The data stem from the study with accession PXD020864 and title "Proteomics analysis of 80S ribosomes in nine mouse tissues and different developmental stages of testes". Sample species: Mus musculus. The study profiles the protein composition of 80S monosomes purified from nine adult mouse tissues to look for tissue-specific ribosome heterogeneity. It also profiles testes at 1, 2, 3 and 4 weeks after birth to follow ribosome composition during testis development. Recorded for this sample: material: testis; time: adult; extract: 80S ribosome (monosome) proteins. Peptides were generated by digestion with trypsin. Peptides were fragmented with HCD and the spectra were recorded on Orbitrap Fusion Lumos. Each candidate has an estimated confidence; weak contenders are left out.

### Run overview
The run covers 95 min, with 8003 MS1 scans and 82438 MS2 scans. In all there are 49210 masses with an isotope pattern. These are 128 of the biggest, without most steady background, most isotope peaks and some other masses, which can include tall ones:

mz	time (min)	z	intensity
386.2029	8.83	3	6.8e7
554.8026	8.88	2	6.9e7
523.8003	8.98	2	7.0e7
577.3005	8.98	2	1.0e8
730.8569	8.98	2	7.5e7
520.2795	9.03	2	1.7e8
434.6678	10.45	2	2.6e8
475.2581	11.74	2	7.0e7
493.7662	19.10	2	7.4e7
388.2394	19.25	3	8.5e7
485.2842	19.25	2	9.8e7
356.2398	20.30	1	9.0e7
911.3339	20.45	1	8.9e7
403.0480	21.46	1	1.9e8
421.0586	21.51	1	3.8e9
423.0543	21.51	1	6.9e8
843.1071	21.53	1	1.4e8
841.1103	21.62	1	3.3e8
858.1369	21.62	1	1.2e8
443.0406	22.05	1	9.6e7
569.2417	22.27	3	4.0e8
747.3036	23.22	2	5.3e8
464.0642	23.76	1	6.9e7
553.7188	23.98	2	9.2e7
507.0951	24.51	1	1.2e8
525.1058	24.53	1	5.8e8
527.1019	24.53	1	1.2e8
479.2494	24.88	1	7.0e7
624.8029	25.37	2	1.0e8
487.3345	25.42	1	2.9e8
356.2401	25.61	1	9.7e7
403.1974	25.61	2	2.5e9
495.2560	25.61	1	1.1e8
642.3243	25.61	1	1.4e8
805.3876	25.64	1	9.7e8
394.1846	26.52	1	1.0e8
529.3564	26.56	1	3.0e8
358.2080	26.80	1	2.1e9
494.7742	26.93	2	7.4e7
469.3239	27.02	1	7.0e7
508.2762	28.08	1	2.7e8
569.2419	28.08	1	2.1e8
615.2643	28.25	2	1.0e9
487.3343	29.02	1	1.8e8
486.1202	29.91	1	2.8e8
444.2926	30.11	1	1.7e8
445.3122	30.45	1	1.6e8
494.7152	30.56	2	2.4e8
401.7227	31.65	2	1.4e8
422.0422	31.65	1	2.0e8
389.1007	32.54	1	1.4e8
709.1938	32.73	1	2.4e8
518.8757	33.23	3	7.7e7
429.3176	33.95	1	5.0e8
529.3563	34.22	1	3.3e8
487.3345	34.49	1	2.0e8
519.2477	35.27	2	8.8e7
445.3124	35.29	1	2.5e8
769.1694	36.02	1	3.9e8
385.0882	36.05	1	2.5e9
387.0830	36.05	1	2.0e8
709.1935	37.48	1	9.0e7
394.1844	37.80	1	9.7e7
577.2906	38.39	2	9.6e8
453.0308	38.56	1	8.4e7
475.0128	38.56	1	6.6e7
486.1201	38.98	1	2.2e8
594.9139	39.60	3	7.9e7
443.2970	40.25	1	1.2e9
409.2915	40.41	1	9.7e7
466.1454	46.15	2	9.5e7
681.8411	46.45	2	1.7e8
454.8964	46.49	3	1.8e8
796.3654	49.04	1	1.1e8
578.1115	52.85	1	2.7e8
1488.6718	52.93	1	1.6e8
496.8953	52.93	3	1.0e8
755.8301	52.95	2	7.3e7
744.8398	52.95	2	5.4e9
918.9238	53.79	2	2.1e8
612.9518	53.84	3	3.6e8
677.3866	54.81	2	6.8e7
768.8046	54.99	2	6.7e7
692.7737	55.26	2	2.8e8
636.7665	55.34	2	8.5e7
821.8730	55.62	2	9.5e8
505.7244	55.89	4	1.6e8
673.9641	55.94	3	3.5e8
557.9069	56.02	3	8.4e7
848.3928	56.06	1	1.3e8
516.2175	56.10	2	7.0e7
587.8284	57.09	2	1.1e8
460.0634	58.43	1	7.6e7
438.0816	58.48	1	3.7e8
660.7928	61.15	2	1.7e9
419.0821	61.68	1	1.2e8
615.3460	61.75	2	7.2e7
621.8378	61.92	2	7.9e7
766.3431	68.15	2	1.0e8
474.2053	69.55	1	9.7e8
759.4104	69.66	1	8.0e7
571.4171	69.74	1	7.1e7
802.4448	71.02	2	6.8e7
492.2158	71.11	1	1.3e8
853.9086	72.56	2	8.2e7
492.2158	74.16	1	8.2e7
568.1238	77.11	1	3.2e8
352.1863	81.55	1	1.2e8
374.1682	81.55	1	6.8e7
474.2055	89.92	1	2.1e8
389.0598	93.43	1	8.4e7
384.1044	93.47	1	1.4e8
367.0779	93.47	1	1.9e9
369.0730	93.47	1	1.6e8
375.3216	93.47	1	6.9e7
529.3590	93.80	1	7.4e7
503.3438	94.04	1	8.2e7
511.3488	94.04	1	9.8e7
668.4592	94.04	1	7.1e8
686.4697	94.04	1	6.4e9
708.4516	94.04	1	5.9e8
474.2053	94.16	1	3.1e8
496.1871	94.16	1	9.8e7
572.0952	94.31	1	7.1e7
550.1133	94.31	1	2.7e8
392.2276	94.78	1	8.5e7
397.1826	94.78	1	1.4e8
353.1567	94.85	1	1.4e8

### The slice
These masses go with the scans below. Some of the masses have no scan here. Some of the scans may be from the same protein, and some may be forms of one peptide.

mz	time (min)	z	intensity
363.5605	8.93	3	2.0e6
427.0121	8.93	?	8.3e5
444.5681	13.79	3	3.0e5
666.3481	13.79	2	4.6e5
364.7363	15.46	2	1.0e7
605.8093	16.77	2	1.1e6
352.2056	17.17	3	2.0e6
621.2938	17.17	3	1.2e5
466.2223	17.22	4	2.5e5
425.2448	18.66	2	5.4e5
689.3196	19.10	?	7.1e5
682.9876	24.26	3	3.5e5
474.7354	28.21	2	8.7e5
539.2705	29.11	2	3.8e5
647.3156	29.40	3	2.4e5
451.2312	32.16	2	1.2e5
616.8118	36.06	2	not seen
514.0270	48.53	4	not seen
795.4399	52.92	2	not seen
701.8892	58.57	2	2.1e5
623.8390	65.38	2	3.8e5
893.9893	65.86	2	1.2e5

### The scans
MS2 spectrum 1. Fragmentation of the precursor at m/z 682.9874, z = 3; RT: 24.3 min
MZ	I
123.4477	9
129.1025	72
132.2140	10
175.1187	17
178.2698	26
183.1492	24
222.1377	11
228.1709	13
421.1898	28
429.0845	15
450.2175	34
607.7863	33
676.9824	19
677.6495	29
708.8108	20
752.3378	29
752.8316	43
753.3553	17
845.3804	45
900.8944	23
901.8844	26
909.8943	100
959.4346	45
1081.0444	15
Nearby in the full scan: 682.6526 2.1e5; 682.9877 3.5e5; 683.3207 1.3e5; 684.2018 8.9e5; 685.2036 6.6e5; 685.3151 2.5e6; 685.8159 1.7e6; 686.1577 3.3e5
Rank 1: KVEWSSDTVDNEHMGRR selected as M+1, probability 99%
Source protein: E3 ubiquitin-protein ligase PPP1R11 (Ppp1r11, Q8K1L5)
What each peak is: y1+ (175.1187), b2+ (228.1709), y7++ (450.2175), y10++ (607.7863), parent-NH3+++ (676.9824), y12++ (708.8108), y13++ (752.3378), y14++ (845.3804), y15-H2O++ (900.8944), y15++ (909.8943), y16++ (959.4346)

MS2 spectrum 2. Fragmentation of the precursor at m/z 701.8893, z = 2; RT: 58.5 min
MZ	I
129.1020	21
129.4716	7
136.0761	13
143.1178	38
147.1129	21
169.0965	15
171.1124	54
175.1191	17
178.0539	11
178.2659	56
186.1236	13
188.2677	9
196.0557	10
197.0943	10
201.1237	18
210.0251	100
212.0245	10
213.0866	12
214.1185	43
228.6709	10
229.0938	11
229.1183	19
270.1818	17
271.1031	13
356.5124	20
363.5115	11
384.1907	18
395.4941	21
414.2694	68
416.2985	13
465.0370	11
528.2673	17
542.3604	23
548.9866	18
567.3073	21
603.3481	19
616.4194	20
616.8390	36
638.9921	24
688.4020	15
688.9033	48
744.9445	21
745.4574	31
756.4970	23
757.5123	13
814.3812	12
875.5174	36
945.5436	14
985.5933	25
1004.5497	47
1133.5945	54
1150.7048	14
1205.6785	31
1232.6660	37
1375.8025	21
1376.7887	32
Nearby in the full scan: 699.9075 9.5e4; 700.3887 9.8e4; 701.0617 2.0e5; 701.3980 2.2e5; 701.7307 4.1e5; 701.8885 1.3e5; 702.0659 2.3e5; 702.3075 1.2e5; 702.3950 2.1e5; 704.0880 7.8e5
Rank 1: AVVEEMQSLLKR, probability 99%
Source protein: Transducin beta-like protein 2 (Tbl2, Q9R099)
What each peak is: a2+ (143.1178), b2+ (171.1124), y1+ (175.1191), b3+ (270.1818), y3+ (416.2985), b5+ (528.2673), y9++ (567.3073), y5+ (616.4194), y10++ (616.8390), y7+ (875.5174), y8+ (1004.5497), y9+ (1133.5945), y10+ (1232.6660)

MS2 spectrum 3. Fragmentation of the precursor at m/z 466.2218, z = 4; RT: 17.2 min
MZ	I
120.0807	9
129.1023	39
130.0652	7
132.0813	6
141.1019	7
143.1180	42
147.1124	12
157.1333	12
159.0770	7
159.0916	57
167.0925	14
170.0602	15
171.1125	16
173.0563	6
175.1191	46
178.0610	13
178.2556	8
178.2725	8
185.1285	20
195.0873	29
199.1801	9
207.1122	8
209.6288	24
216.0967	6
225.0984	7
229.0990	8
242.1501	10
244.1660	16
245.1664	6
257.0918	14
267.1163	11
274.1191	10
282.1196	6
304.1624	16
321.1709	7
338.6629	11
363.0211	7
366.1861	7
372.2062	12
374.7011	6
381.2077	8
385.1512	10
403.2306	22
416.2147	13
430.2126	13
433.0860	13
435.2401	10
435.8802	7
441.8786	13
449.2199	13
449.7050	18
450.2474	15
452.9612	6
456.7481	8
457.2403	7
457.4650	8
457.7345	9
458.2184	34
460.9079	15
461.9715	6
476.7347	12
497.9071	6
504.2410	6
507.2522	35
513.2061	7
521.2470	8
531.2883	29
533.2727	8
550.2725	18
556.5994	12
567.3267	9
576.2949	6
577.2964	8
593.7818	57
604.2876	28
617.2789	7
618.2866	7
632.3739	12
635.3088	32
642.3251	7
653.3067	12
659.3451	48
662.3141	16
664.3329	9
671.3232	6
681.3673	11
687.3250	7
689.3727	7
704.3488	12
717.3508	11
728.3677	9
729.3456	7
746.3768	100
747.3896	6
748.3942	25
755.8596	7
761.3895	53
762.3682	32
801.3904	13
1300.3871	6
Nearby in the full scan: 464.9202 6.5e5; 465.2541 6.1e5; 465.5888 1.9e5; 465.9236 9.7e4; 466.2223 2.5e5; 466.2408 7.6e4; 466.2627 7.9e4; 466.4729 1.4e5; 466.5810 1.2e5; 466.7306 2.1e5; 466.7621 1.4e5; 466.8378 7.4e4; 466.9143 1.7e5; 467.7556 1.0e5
Rank 1: GHSASVHSFAFSNDSRR, probability 99%
Source protein: Transducin beta-like protein 2 (Tbl2, Q9R099)
What each peak is: Imm-F (120.0807), a2+ (167.0925), y1+ (175.1191), b2+ (195.0873), y3++ (209.6288), b3+ (282.1196), b7++ (338.6629), y11+++ (441.8786), parent-NH3++++ (461.9715), y8++ (476.7347), b6-H2O+ (521.2470), y4+ (533.2727), y9++ (550.2725), y15+++ (556.5994), y10++ (593.7818), y11-H2O++ (653.3067), y11++ (662.3141)

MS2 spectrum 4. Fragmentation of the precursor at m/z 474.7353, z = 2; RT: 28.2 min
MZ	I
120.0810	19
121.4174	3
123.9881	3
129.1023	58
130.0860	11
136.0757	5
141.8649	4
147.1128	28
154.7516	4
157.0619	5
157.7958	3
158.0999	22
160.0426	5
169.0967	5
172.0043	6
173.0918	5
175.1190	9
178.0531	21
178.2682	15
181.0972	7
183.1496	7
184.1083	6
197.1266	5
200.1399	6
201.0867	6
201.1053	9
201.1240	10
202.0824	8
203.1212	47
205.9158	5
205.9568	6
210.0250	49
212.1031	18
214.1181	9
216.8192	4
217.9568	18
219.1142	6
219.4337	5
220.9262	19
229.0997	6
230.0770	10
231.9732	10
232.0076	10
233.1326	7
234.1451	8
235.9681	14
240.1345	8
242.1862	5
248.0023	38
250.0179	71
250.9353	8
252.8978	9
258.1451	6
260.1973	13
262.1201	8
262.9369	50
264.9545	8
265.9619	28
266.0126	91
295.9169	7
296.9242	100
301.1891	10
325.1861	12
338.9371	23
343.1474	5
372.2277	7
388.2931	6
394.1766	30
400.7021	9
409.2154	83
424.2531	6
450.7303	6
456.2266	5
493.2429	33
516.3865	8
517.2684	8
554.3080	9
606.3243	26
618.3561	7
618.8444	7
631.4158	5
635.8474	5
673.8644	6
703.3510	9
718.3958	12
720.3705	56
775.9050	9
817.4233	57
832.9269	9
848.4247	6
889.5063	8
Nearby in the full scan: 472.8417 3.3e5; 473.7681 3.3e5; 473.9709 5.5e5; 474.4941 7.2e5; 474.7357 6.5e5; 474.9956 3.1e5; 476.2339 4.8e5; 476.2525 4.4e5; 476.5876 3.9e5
Rank 1: MPNIVC[Carbamidomethyl]SK, probability 99%
Source protein: L-lactate dehydrogenase (Ldhal6b, Q8BVP2)
What each peak is: y1-H2O+ (129.1023), y1-NH3+ (130.0860), y1+ (147.1128), a2+ (201.1053), b2+ (229.0997), y2+ (234.1451), PNI internal (325.1861), b3+ (343.1474), y3+ (394.1766), y7-NH3++ (400.7021), y7++ (409.2154), PNIV internal (424.2531), b4+ (456.2266), y4+ (493.2429), y5+ (606.3243), y6-NH3+ (703.3510), y6+ (720.3705), y7+ (817.4233)

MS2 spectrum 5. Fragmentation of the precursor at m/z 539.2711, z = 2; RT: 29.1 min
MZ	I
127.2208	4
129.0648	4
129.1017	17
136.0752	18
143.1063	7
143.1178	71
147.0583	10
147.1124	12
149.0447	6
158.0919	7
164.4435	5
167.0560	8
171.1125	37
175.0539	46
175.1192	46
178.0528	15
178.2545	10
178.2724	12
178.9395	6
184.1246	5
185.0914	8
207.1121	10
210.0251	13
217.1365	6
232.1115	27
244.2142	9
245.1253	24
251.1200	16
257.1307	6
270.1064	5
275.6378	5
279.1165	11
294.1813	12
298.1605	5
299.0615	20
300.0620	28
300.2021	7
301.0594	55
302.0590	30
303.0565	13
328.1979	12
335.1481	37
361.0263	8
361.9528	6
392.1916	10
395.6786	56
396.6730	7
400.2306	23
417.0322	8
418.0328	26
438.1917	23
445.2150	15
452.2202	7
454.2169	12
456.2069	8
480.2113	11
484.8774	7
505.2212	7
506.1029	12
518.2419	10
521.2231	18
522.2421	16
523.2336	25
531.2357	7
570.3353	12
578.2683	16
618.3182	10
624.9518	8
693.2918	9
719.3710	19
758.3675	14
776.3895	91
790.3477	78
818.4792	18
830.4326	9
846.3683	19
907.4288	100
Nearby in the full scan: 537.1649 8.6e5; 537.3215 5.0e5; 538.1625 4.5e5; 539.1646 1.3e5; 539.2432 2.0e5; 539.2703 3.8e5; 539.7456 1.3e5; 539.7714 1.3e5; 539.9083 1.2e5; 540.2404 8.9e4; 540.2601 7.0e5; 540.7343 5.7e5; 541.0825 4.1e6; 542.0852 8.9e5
Rank 1: AVMGTNDLTR, probability 98%
Source protein: Transmembrane protease serine 12 (Tmprss12, Q3V0Q7)
What each peak is: a2+ (143.1178), y1-NH3+ (158.0919), b2+ (171.1125), y1+ (175.1192), y8-H2O++ (445.2150), y8++ (454.2169), y5+ (618.3182), y6+ (719.3710), y7-H2O+ (758.3675), y7+ (776.3895), y8+ (907.4288)

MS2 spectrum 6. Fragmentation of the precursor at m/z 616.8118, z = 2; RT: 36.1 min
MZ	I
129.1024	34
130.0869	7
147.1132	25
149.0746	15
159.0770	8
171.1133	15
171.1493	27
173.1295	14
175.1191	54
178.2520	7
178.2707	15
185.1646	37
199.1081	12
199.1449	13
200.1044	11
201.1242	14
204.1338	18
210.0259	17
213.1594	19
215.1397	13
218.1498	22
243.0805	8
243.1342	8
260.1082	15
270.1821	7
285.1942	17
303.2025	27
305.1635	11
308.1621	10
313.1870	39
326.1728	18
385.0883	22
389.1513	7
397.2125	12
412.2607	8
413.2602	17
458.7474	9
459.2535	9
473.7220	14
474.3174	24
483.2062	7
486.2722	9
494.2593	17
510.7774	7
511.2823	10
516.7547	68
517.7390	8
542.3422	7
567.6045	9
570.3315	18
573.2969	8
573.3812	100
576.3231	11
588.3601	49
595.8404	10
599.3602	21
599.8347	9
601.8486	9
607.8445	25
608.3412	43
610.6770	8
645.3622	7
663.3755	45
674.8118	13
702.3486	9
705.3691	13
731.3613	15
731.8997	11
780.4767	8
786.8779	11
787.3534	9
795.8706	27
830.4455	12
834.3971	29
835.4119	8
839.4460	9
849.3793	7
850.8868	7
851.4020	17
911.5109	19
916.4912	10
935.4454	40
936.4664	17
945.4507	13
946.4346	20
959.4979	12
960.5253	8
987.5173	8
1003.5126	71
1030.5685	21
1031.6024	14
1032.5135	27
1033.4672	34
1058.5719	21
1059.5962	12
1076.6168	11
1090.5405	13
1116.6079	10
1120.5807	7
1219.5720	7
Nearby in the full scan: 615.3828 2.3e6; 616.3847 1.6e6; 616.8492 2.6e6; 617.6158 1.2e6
Rank 1: LSPTEEAQMVK, probability 90%
Source protein: L-lactate dehydrogenase (Ldhal6b, Q8BVP2)
What each peak is: y1-H2O+ (129.1024), y1-NH3+ (130.0869), y1+ (147.1132), a2+ (173.1295), b2+ (201.1242), a3+ (270.1821), y9++ (516.7547), y5+ (576.3231), y6+ (705.3691), y7+ (834.3971), y8+ (935.4454), y9+ (1032.5135)
Further peaks fit a co-eluting peptide: MQEIEEMEKESGPGQK (3+), giving b2+ (260.1082), b3+ (389.1513), y5+ (486.2722), y6+ (573.2969), y7+ (702.3486), y8+ (830.4455), y11+ (1219.5720)

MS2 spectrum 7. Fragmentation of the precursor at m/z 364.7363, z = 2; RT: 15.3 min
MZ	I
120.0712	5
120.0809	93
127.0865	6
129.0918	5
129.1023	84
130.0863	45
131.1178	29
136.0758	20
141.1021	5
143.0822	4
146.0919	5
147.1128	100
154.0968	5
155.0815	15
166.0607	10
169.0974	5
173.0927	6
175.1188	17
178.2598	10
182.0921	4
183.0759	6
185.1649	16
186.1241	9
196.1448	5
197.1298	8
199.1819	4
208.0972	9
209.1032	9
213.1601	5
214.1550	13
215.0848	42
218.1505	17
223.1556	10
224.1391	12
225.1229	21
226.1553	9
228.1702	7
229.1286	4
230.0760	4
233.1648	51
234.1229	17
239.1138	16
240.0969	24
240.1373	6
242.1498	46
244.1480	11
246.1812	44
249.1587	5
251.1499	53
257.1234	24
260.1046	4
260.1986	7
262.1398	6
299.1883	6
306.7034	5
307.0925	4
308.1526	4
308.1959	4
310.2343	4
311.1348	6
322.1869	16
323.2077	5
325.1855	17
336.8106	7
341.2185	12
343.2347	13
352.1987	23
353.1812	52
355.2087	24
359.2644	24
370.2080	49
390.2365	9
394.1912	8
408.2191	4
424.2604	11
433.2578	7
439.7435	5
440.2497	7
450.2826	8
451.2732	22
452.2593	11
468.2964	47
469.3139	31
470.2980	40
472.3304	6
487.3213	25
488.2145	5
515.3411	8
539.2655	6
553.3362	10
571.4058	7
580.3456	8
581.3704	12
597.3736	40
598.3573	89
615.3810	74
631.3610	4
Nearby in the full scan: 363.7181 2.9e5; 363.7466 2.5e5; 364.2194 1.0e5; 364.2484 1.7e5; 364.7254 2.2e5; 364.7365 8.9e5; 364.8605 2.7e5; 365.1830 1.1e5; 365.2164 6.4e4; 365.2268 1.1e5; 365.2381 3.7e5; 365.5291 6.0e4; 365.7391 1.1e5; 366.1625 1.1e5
Rank 1: unknown

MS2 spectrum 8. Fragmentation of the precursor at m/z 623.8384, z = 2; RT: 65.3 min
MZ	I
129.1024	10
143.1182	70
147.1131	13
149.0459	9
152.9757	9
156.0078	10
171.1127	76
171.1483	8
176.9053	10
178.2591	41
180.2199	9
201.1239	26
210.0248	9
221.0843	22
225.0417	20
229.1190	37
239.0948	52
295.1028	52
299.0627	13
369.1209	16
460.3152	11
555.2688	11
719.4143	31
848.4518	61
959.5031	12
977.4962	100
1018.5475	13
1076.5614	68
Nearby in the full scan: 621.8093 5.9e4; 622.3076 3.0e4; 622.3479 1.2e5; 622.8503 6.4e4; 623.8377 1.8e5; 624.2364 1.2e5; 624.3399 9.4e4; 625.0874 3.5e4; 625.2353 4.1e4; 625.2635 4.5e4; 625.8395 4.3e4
Compared with scan 2, the neutral mass is about 156.10 Da lighter. The peaks in common include scan 2's b2+. Moved by the same mass: scan 2's y5+ to 460.3152 (y4+ here), y7+ to 719.4143 (y6+ here), y8+ to 848.4518 (y7+ here), y9+ to 977.4962 (y8+ here), y10+ to 1076.5614 (y9+ here).
Rank 1: AVVEEMQSLLK, probability 99%
Source protein: Transducin beta-like protein 2 (Tbl2, Q9R099)
What each peak is: y1-H2O+ (129.1024), a2+ (143.1182), y1+ (147.1131), b2+ (171.1127), SL internal (201.1239), VE internal (229.1190), y4+ (460.3152), y6+ (719.4143), y7+ (848.4518), y8-H2O+ (959.5031), y8+ (977.4962), y9+ (1076.5614)

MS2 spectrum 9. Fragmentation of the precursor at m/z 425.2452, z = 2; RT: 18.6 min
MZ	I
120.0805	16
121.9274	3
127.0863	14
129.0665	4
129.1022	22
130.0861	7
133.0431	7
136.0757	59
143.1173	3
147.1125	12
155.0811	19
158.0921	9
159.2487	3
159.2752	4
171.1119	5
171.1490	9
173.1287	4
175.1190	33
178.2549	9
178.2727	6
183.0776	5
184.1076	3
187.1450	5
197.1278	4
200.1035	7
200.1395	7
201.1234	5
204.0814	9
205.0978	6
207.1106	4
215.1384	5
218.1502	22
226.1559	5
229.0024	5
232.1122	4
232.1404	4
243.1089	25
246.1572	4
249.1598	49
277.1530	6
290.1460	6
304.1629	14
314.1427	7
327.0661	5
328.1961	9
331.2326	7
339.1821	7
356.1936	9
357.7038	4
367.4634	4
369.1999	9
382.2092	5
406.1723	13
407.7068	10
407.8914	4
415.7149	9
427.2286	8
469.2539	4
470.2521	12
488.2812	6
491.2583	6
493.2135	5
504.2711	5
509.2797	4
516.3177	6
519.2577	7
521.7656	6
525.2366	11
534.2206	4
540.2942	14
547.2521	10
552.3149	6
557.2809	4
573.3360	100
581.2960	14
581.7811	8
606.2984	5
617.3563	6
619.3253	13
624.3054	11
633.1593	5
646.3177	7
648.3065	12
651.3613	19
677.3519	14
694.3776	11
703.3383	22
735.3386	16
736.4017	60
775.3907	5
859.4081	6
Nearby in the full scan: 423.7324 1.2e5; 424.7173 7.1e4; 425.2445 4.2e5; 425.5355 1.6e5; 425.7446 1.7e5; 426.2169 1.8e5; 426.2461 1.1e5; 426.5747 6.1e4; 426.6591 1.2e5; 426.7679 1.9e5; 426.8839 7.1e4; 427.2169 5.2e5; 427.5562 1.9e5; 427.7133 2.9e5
Rank 1: IYGGQIAK, probability 99%
Source protein: Inactive serine protease 39 (Prss39, O70169)
What each peak is: y1-H2O+ (129.1022), y1-NH3+ (130.0861), Imm-Y (136.0757), y1+ (147.1125), y2-H2O+ (200.1395), y2-NH3+ (201.1234), y2+ (218.1502), GGQ internal (243.1089), a2+ (249.1598), b2+ (277.1530), y3+ (331.2326), GGQI internal (356.1936), YGGQ internal (406.1723), a5+ (491.2583), y5+ (516.3177), b5+ (519.2577), y6+ (573.3360), y7+ (736.4017)

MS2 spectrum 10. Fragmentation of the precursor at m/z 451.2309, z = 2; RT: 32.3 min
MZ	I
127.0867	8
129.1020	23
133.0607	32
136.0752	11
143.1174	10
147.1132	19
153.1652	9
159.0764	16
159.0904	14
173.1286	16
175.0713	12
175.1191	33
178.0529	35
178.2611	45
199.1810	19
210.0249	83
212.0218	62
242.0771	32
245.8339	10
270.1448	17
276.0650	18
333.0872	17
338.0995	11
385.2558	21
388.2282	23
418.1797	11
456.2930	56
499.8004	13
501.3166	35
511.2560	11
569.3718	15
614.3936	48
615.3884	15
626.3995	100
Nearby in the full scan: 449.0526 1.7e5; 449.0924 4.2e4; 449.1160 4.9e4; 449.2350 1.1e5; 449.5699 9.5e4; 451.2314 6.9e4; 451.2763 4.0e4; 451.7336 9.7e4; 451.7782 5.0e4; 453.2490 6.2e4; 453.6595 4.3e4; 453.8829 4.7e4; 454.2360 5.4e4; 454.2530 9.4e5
Rank 1: DC[Carbamidomethyl]GIAPLR, probability 99%
Source protein: Transmembrane protease serine 12 (Tmprss12, Q3V0Q7)
What each peak is: y1+ (175.1191), b2+ (276.0650), b3+ (333.0872), y3+ (385.2558), y4+ (456.2930), y5+ (569.3718), y6+ (626.3995)

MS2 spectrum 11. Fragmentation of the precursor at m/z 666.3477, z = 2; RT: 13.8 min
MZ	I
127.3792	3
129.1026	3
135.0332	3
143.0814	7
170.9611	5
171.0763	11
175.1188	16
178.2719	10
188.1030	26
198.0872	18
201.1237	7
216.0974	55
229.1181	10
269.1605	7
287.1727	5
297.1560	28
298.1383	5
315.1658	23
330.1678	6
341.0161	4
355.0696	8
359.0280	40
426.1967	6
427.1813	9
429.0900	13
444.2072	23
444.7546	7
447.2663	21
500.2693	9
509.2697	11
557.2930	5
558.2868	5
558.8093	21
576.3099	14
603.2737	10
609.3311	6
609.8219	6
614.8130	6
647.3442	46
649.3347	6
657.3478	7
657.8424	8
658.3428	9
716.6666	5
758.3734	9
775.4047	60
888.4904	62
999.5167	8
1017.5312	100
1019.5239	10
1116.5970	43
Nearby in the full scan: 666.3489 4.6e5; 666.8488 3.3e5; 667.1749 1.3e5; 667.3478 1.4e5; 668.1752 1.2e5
Rank 1: NTVELQAESGKR, probability 99%
Source protein: Protein phosphatase 1G (Ppm1g, Q61074)
What each peak is: y1+ (175.1188), a2+ (188.1030), b2-H2O+ (198.0872), TV internal (201.1237), b2+ (216.0974), VE internal (229.1181), a3+ (287.1727), b3-H2O+ (297.1560), b3-NH3+ (298.1383), b3+ (315.1658), TVE internal (330.1678), b4-H2O+ (426.1967), b4-NH3+ (427.1813), b4+ (444.2072), y4+ (447.2663), y9-H2O++ (500.2693), y9++ (509.2697), b5+ (557.2930), y10++ (558.8093), y5+ (576.3099), y11++ (609.3311), y6+ (647.3442), parent-H2O++ (657.3478), parent-NH3++ (657.8424), parent-NH3++ M+1 (658.3428), y7-NH3+ (758.3734), y7+ (775.4047), y8+ (888.4904), y9-H2O+ (999.5167), y9+ (1017.5312), y10+ (1116.5970)

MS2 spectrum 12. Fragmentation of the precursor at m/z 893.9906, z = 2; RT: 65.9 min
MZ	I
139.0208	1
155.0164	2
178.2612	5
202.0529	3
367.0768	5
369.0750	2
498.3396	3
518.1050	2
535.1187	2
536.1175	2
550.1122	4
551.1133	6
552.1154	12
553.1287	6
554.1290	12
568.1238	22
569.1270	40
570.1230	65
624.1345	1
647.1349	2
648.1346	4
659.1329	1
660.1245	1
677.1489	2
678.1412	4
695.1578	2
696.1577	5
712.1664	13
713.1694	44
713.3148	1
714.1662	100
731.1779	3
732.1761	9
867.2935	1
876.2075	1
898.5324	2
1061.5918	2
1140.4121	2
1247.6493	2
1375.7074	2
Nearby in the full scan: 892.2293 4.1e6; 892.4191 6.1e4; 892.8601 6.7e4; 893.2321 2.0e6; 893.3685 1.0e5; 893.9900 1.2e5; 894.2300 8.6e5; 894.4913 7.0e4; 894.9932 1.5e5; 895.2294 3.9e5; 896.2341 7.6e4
Rank 1: VLAQQGEYSEAIPILR, probability 90%
Source protein: Peptidyl-prolyl cis-trans isomerase FKBP8 (Fkbp8, O35465)
What each peak is: y4+ (498.3396), y8+ (898.5324), y9+ (1061.5918), y11+ (1247.6493), y12+ (1375.7074)

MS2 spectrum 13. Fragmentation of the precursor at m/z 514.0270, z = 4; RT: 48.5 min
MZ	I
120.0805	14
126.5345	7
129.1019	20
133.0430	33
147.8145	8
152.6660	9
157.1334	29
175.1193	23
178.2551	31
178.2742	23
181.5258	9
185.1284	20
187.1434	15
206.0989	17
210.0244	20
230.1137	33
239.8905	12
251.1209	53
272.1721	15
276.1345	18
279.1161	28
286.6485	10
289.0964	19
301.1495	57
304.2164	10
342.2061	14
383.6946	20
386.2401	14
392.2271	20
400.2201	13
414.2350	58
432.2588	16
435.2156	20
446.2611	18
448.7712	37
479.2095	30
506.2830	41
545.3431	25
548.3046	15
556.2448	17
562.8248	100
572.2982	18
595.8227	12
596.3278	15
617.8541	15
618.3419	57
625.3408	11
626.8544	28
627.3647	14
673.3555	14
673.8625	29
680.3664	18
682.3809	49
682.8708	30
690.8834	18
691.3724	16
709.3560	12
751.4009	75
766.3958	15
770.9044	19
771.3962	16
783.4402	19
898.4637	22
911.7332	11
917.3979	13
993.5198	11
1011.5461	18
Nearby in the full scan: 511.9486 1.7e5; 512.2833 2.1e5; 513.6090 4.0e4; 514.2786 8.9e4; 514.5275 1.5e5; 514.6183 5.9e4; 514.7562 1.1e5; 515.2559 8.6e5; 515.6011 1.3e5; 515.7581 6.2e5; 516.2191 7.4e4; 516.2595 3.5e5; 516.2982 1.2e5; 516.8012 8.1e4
Rank 1: TQAIVC[Carbamidomethyl]QQLDLTHLKER, probability 99%
Source protein: ATP-binding cassette sub-family E member 1 (Abce1, P61222)
What each peak is: Imm-C(cam) (133.0430), AI-CO internal (157.1334), y1+ (175.1193), AI internal (185.1284), b2+ (230.1137), C[Carbamidomethyl]Q internal (289.0964), b3+ (301.1495), a4+ (386.2401), y6++ (392.2271), b4+ (414.2350), y3+ (432.2588), y7++ (448.7712), y8++ (506.2830), y4+ (545.3431), y9++ (562.8248), y10-H2O++ (617.8541), y10-NH3++ (618.3419), y10++ (626.8544), y11++ (690.8834), y12++ (770.9044), y6+ (783.4402)

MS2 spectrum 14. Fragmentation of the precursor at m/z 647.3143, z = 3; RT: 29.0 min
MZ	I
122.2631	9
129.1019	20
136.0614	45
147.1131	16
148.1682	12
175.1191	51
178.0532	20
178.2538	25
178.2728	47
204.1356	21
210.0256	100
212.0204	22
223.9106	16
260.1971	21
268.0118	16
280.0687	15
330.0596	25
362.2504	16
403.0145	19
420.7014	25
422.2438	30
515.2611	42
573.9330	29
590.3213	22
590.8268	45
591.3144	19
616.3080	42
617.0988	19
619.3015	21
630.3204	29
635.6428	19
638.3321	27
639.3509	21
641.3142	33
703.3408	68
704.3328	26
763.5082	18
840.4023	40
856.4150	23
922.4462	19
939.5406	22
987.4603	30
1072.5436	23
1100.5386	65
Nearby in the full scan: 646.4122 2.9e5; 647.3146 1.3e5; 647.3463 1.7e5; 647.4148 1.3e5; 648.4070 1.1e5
Rank 1: VADRSPTEMLHSTPAGDR, probability 90%
Source protein: Transmembrane protein 41B (Tmem41b, Q8K1A5)
What each peak is: y1+ (175.1191), y8++ (420.7014), y5+ (515.2611), y6+ (616.3080), b11++ (619.3015), parent-H2O+++ (641.3142), y7+ (703.3408), b13-H2O++ (704.3328), y8+ (840.4023), b8+ (856.4150), b9+ (987.4603), a10+ (1072.5436), b10+ (1100.5386)

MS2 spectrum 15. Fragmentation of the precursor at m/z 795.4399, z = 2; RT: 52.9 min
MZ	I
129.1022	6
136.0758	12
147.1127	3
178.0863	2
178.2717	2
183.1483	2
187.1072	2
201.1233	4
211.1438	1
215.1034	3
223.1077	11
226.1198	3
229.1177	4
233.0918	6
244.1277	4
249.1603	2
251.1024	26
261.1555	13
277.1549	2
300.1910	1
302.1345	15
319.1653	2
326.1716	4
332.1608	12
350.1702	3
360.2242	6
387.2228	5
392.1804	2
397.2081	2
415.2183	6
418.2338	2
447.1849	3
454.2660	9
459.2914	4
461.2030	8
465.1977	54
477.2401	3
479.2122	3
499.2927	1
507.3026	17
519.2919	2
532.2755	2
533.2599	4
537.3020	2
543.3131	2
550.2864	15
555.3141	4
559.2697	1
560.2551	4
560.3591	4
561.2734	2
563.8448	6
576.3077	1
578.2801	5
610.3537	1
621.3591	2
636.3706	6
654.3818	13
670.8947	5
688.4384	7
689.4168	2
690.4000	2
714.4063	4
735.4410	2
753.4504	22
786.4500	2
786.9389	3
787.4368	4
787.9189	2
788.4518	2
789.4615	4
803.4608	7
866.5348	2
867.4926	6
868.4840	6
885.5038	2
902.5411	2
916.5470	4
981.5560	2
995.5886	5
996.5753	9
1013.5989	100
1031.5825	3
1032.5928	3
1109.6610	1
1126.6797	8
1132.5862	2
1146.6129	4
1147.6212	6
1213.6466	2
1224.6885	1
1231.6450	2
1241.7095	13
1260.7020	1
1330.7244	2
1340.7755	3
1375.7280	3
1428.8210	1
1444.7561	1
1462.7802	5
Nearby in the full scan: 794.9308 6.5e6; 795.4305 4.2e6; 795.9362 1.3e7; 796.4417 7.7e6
Rank 1: TIQGHGLLGPPKSER, probability 60% / none of these, probability 40%
Source protein: Zinc finger protein 362 (Zfp362, B1ASA5), if the peptide is right
What each peak is: b3-NH3+ (326.1716), y4+ (519.2919), parent-H2O++ (786.4500), parent-NH3++ (786.9389), parent-NH3++ M+1 (787.4368), y9+ (996.5753), y13+ (1375.7280)
Further peaks fit a co-eluting peptide: YSVDIPLDKTVVNK (2+), giving y1+ (147.1127), b2+ (251.1024), y2+ (261.1555), b3+ (350.1702), y3+ (360.2242), y4+ (459.2914), b4+ (465.1977), b5+ (578.2801), y6+ (688.4384), y7+ (803.4608), y8+ (916.5470), y9+ (1013.5989), y10+ (1126.6797), b10+ (1132.5862), y11+ (1241.7095), b12+ (1330.7244), y12+ (1340.7755)

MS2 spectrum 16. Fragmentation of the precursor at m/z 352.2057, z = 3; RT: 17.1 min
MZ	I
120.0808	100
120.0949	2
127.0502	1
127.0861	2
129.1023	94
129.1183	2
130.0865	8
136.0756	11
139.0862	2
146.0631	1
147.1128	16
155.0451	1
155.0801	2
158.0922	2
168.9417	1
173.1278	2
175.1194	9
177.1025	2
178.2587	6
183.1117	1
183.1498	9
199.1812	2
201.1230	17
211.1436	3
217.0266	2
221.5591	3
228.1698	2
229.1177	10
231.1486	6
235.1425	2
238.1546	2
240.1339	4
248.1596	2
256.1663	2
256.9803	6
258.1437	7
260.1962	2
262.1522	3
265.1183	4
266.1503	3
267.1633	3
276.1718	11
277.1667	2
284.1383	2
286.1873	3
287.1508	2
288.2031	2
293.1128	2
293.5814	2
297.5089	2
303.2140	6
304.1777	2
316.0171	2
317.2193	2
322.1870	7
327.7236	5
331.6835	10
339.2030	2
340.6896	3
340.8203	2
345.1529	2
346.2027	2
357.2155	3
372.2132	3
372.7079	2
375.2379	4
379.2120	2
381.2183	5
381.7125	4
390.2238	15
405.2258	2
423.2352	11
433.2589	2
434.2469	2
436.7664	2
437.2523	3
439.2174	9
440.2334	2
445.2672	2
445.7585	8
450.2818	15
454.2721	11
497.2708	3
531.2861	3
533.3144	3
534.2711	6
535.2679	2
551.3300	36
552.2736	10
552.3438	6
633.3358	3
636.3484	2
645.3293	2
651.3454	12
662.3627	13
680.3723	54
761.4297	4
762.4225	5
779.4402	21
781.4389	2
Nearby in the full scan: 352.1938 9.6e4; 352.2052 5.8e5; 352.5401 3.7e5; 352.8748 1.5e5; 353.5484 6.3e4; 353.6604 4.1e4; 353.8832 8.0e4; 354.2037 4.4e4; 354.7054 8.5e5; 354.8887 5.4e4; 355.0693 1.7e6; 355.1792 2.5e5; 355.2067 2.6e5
Rank 1: FKVETFRK, probability 99%
Source protein: Phosphatidylethanolamine-binding protein 1 (Pebp1, P70296)
What each peak is: Imm-F (120.0808), y1-H2O+ (129.1023), y1-NH3+ (130.0865), y1+ (147.1128), VE-CO internal (201.1230), KV internal (228.1698), VE internal (229.1177), y4-H2O++ (267.1633), b2+ (276.1718), y2-NH3+ (286.1873), y2+ (303.2140), FR internal (304.1777), y5-H2O++ (331.6835), KVE-H2O internal (339.2030), y5++ (340.6896), parent-H2O+++ (346.2027), KVE internal (357.2155), b3+ (375.2379), y6-H2O++ (381.2183), y6-NH3++ (381.7125), y6++ (390.2238), TFR internal (405.2258), y3-NH3+ (433.2589), y7-H2O++ (445.2672), y7-NH3++ (445.7585), y3+ (450.2818), y7++ (454.2721), y4-H2O+ (533.3144), y4+ (551.3300), y5-H2O+ (662.3627), y5+ (680.3723), y6-H2O+ (761.4297), y6+ (779.4402)

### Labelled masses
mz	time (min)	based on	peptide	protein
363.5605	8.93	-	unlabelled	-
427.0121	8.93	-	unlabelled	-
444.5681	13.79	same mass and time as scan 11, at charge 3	NTVELQAESGKR	Ppm1g
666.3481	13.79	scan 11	NTVELQAESGKR	Ppm1g
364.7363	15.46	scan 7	unlabelled	-
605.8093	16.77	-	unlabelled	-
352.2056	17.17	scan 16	FKVETFRK	Pebp1
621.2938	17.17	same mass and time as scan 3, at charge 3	GHSASVHSFAFSNDSRR	Tbl2
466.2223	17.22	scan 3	GHSASVHSFAFSNDSRR	Tbl2
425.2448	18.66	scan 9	IYGGQIAK	Prss39
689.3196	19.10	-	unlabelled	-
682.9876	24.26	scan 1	KVEWSSDTVDNEHMGRR selected as M+1	Ppp1r11
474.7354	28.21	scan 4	MPNIVC[Carbamidomethyl]SK	Ldhal6b
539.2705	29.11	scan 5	AVMGTNDLTR	Tmprss12
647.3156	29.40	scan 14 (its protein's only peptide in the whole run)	VADRSPTEMLHSTPAGDR	Tmem41b (rests on one peptide)
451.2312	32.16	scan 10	DC[Carbamidomethyl]GIAPLR	Tmprss12
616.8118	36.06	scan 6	LSPTEEAQMVK	Ldhal6b
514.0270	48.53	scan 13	TQAIVC[Carbamidomethyl]QQLDLTHLKER	Abce1
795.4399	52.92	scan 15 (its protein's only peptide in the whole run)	TIQGHGLLGPPKSER (uncertain)	Zfp362, if the peptide is right (rests on one peptide)
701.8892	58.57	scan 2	AVVEEMQSLLKR	Tbl2
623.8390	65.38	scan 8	AVVEEMQSLLK	Tbl2
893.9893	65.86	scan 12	VLAQQGEYSEAIPILR	Fkbp8

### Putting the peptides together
- Scans 2, 3 and 8: 3 peptides of Transducin beta-like protein 2 (Tbl2, Q9R099). These scans cover residues 273-289 and 402-413 of its 442 residues.
- Scans 4 and 6: 2 peptides of L-lactate dehydrogenase (Ldhal6b, Q8BVP2). These scans cover residues 124-131 and 358-368 of its 382 residues.
- Scans 5 and 10: 2 peptides of Transmembrane protease serine 12 (Tmprss12, Q3V0Q7). These scans cover residues 51-58 and 123-132 of its 336 residues.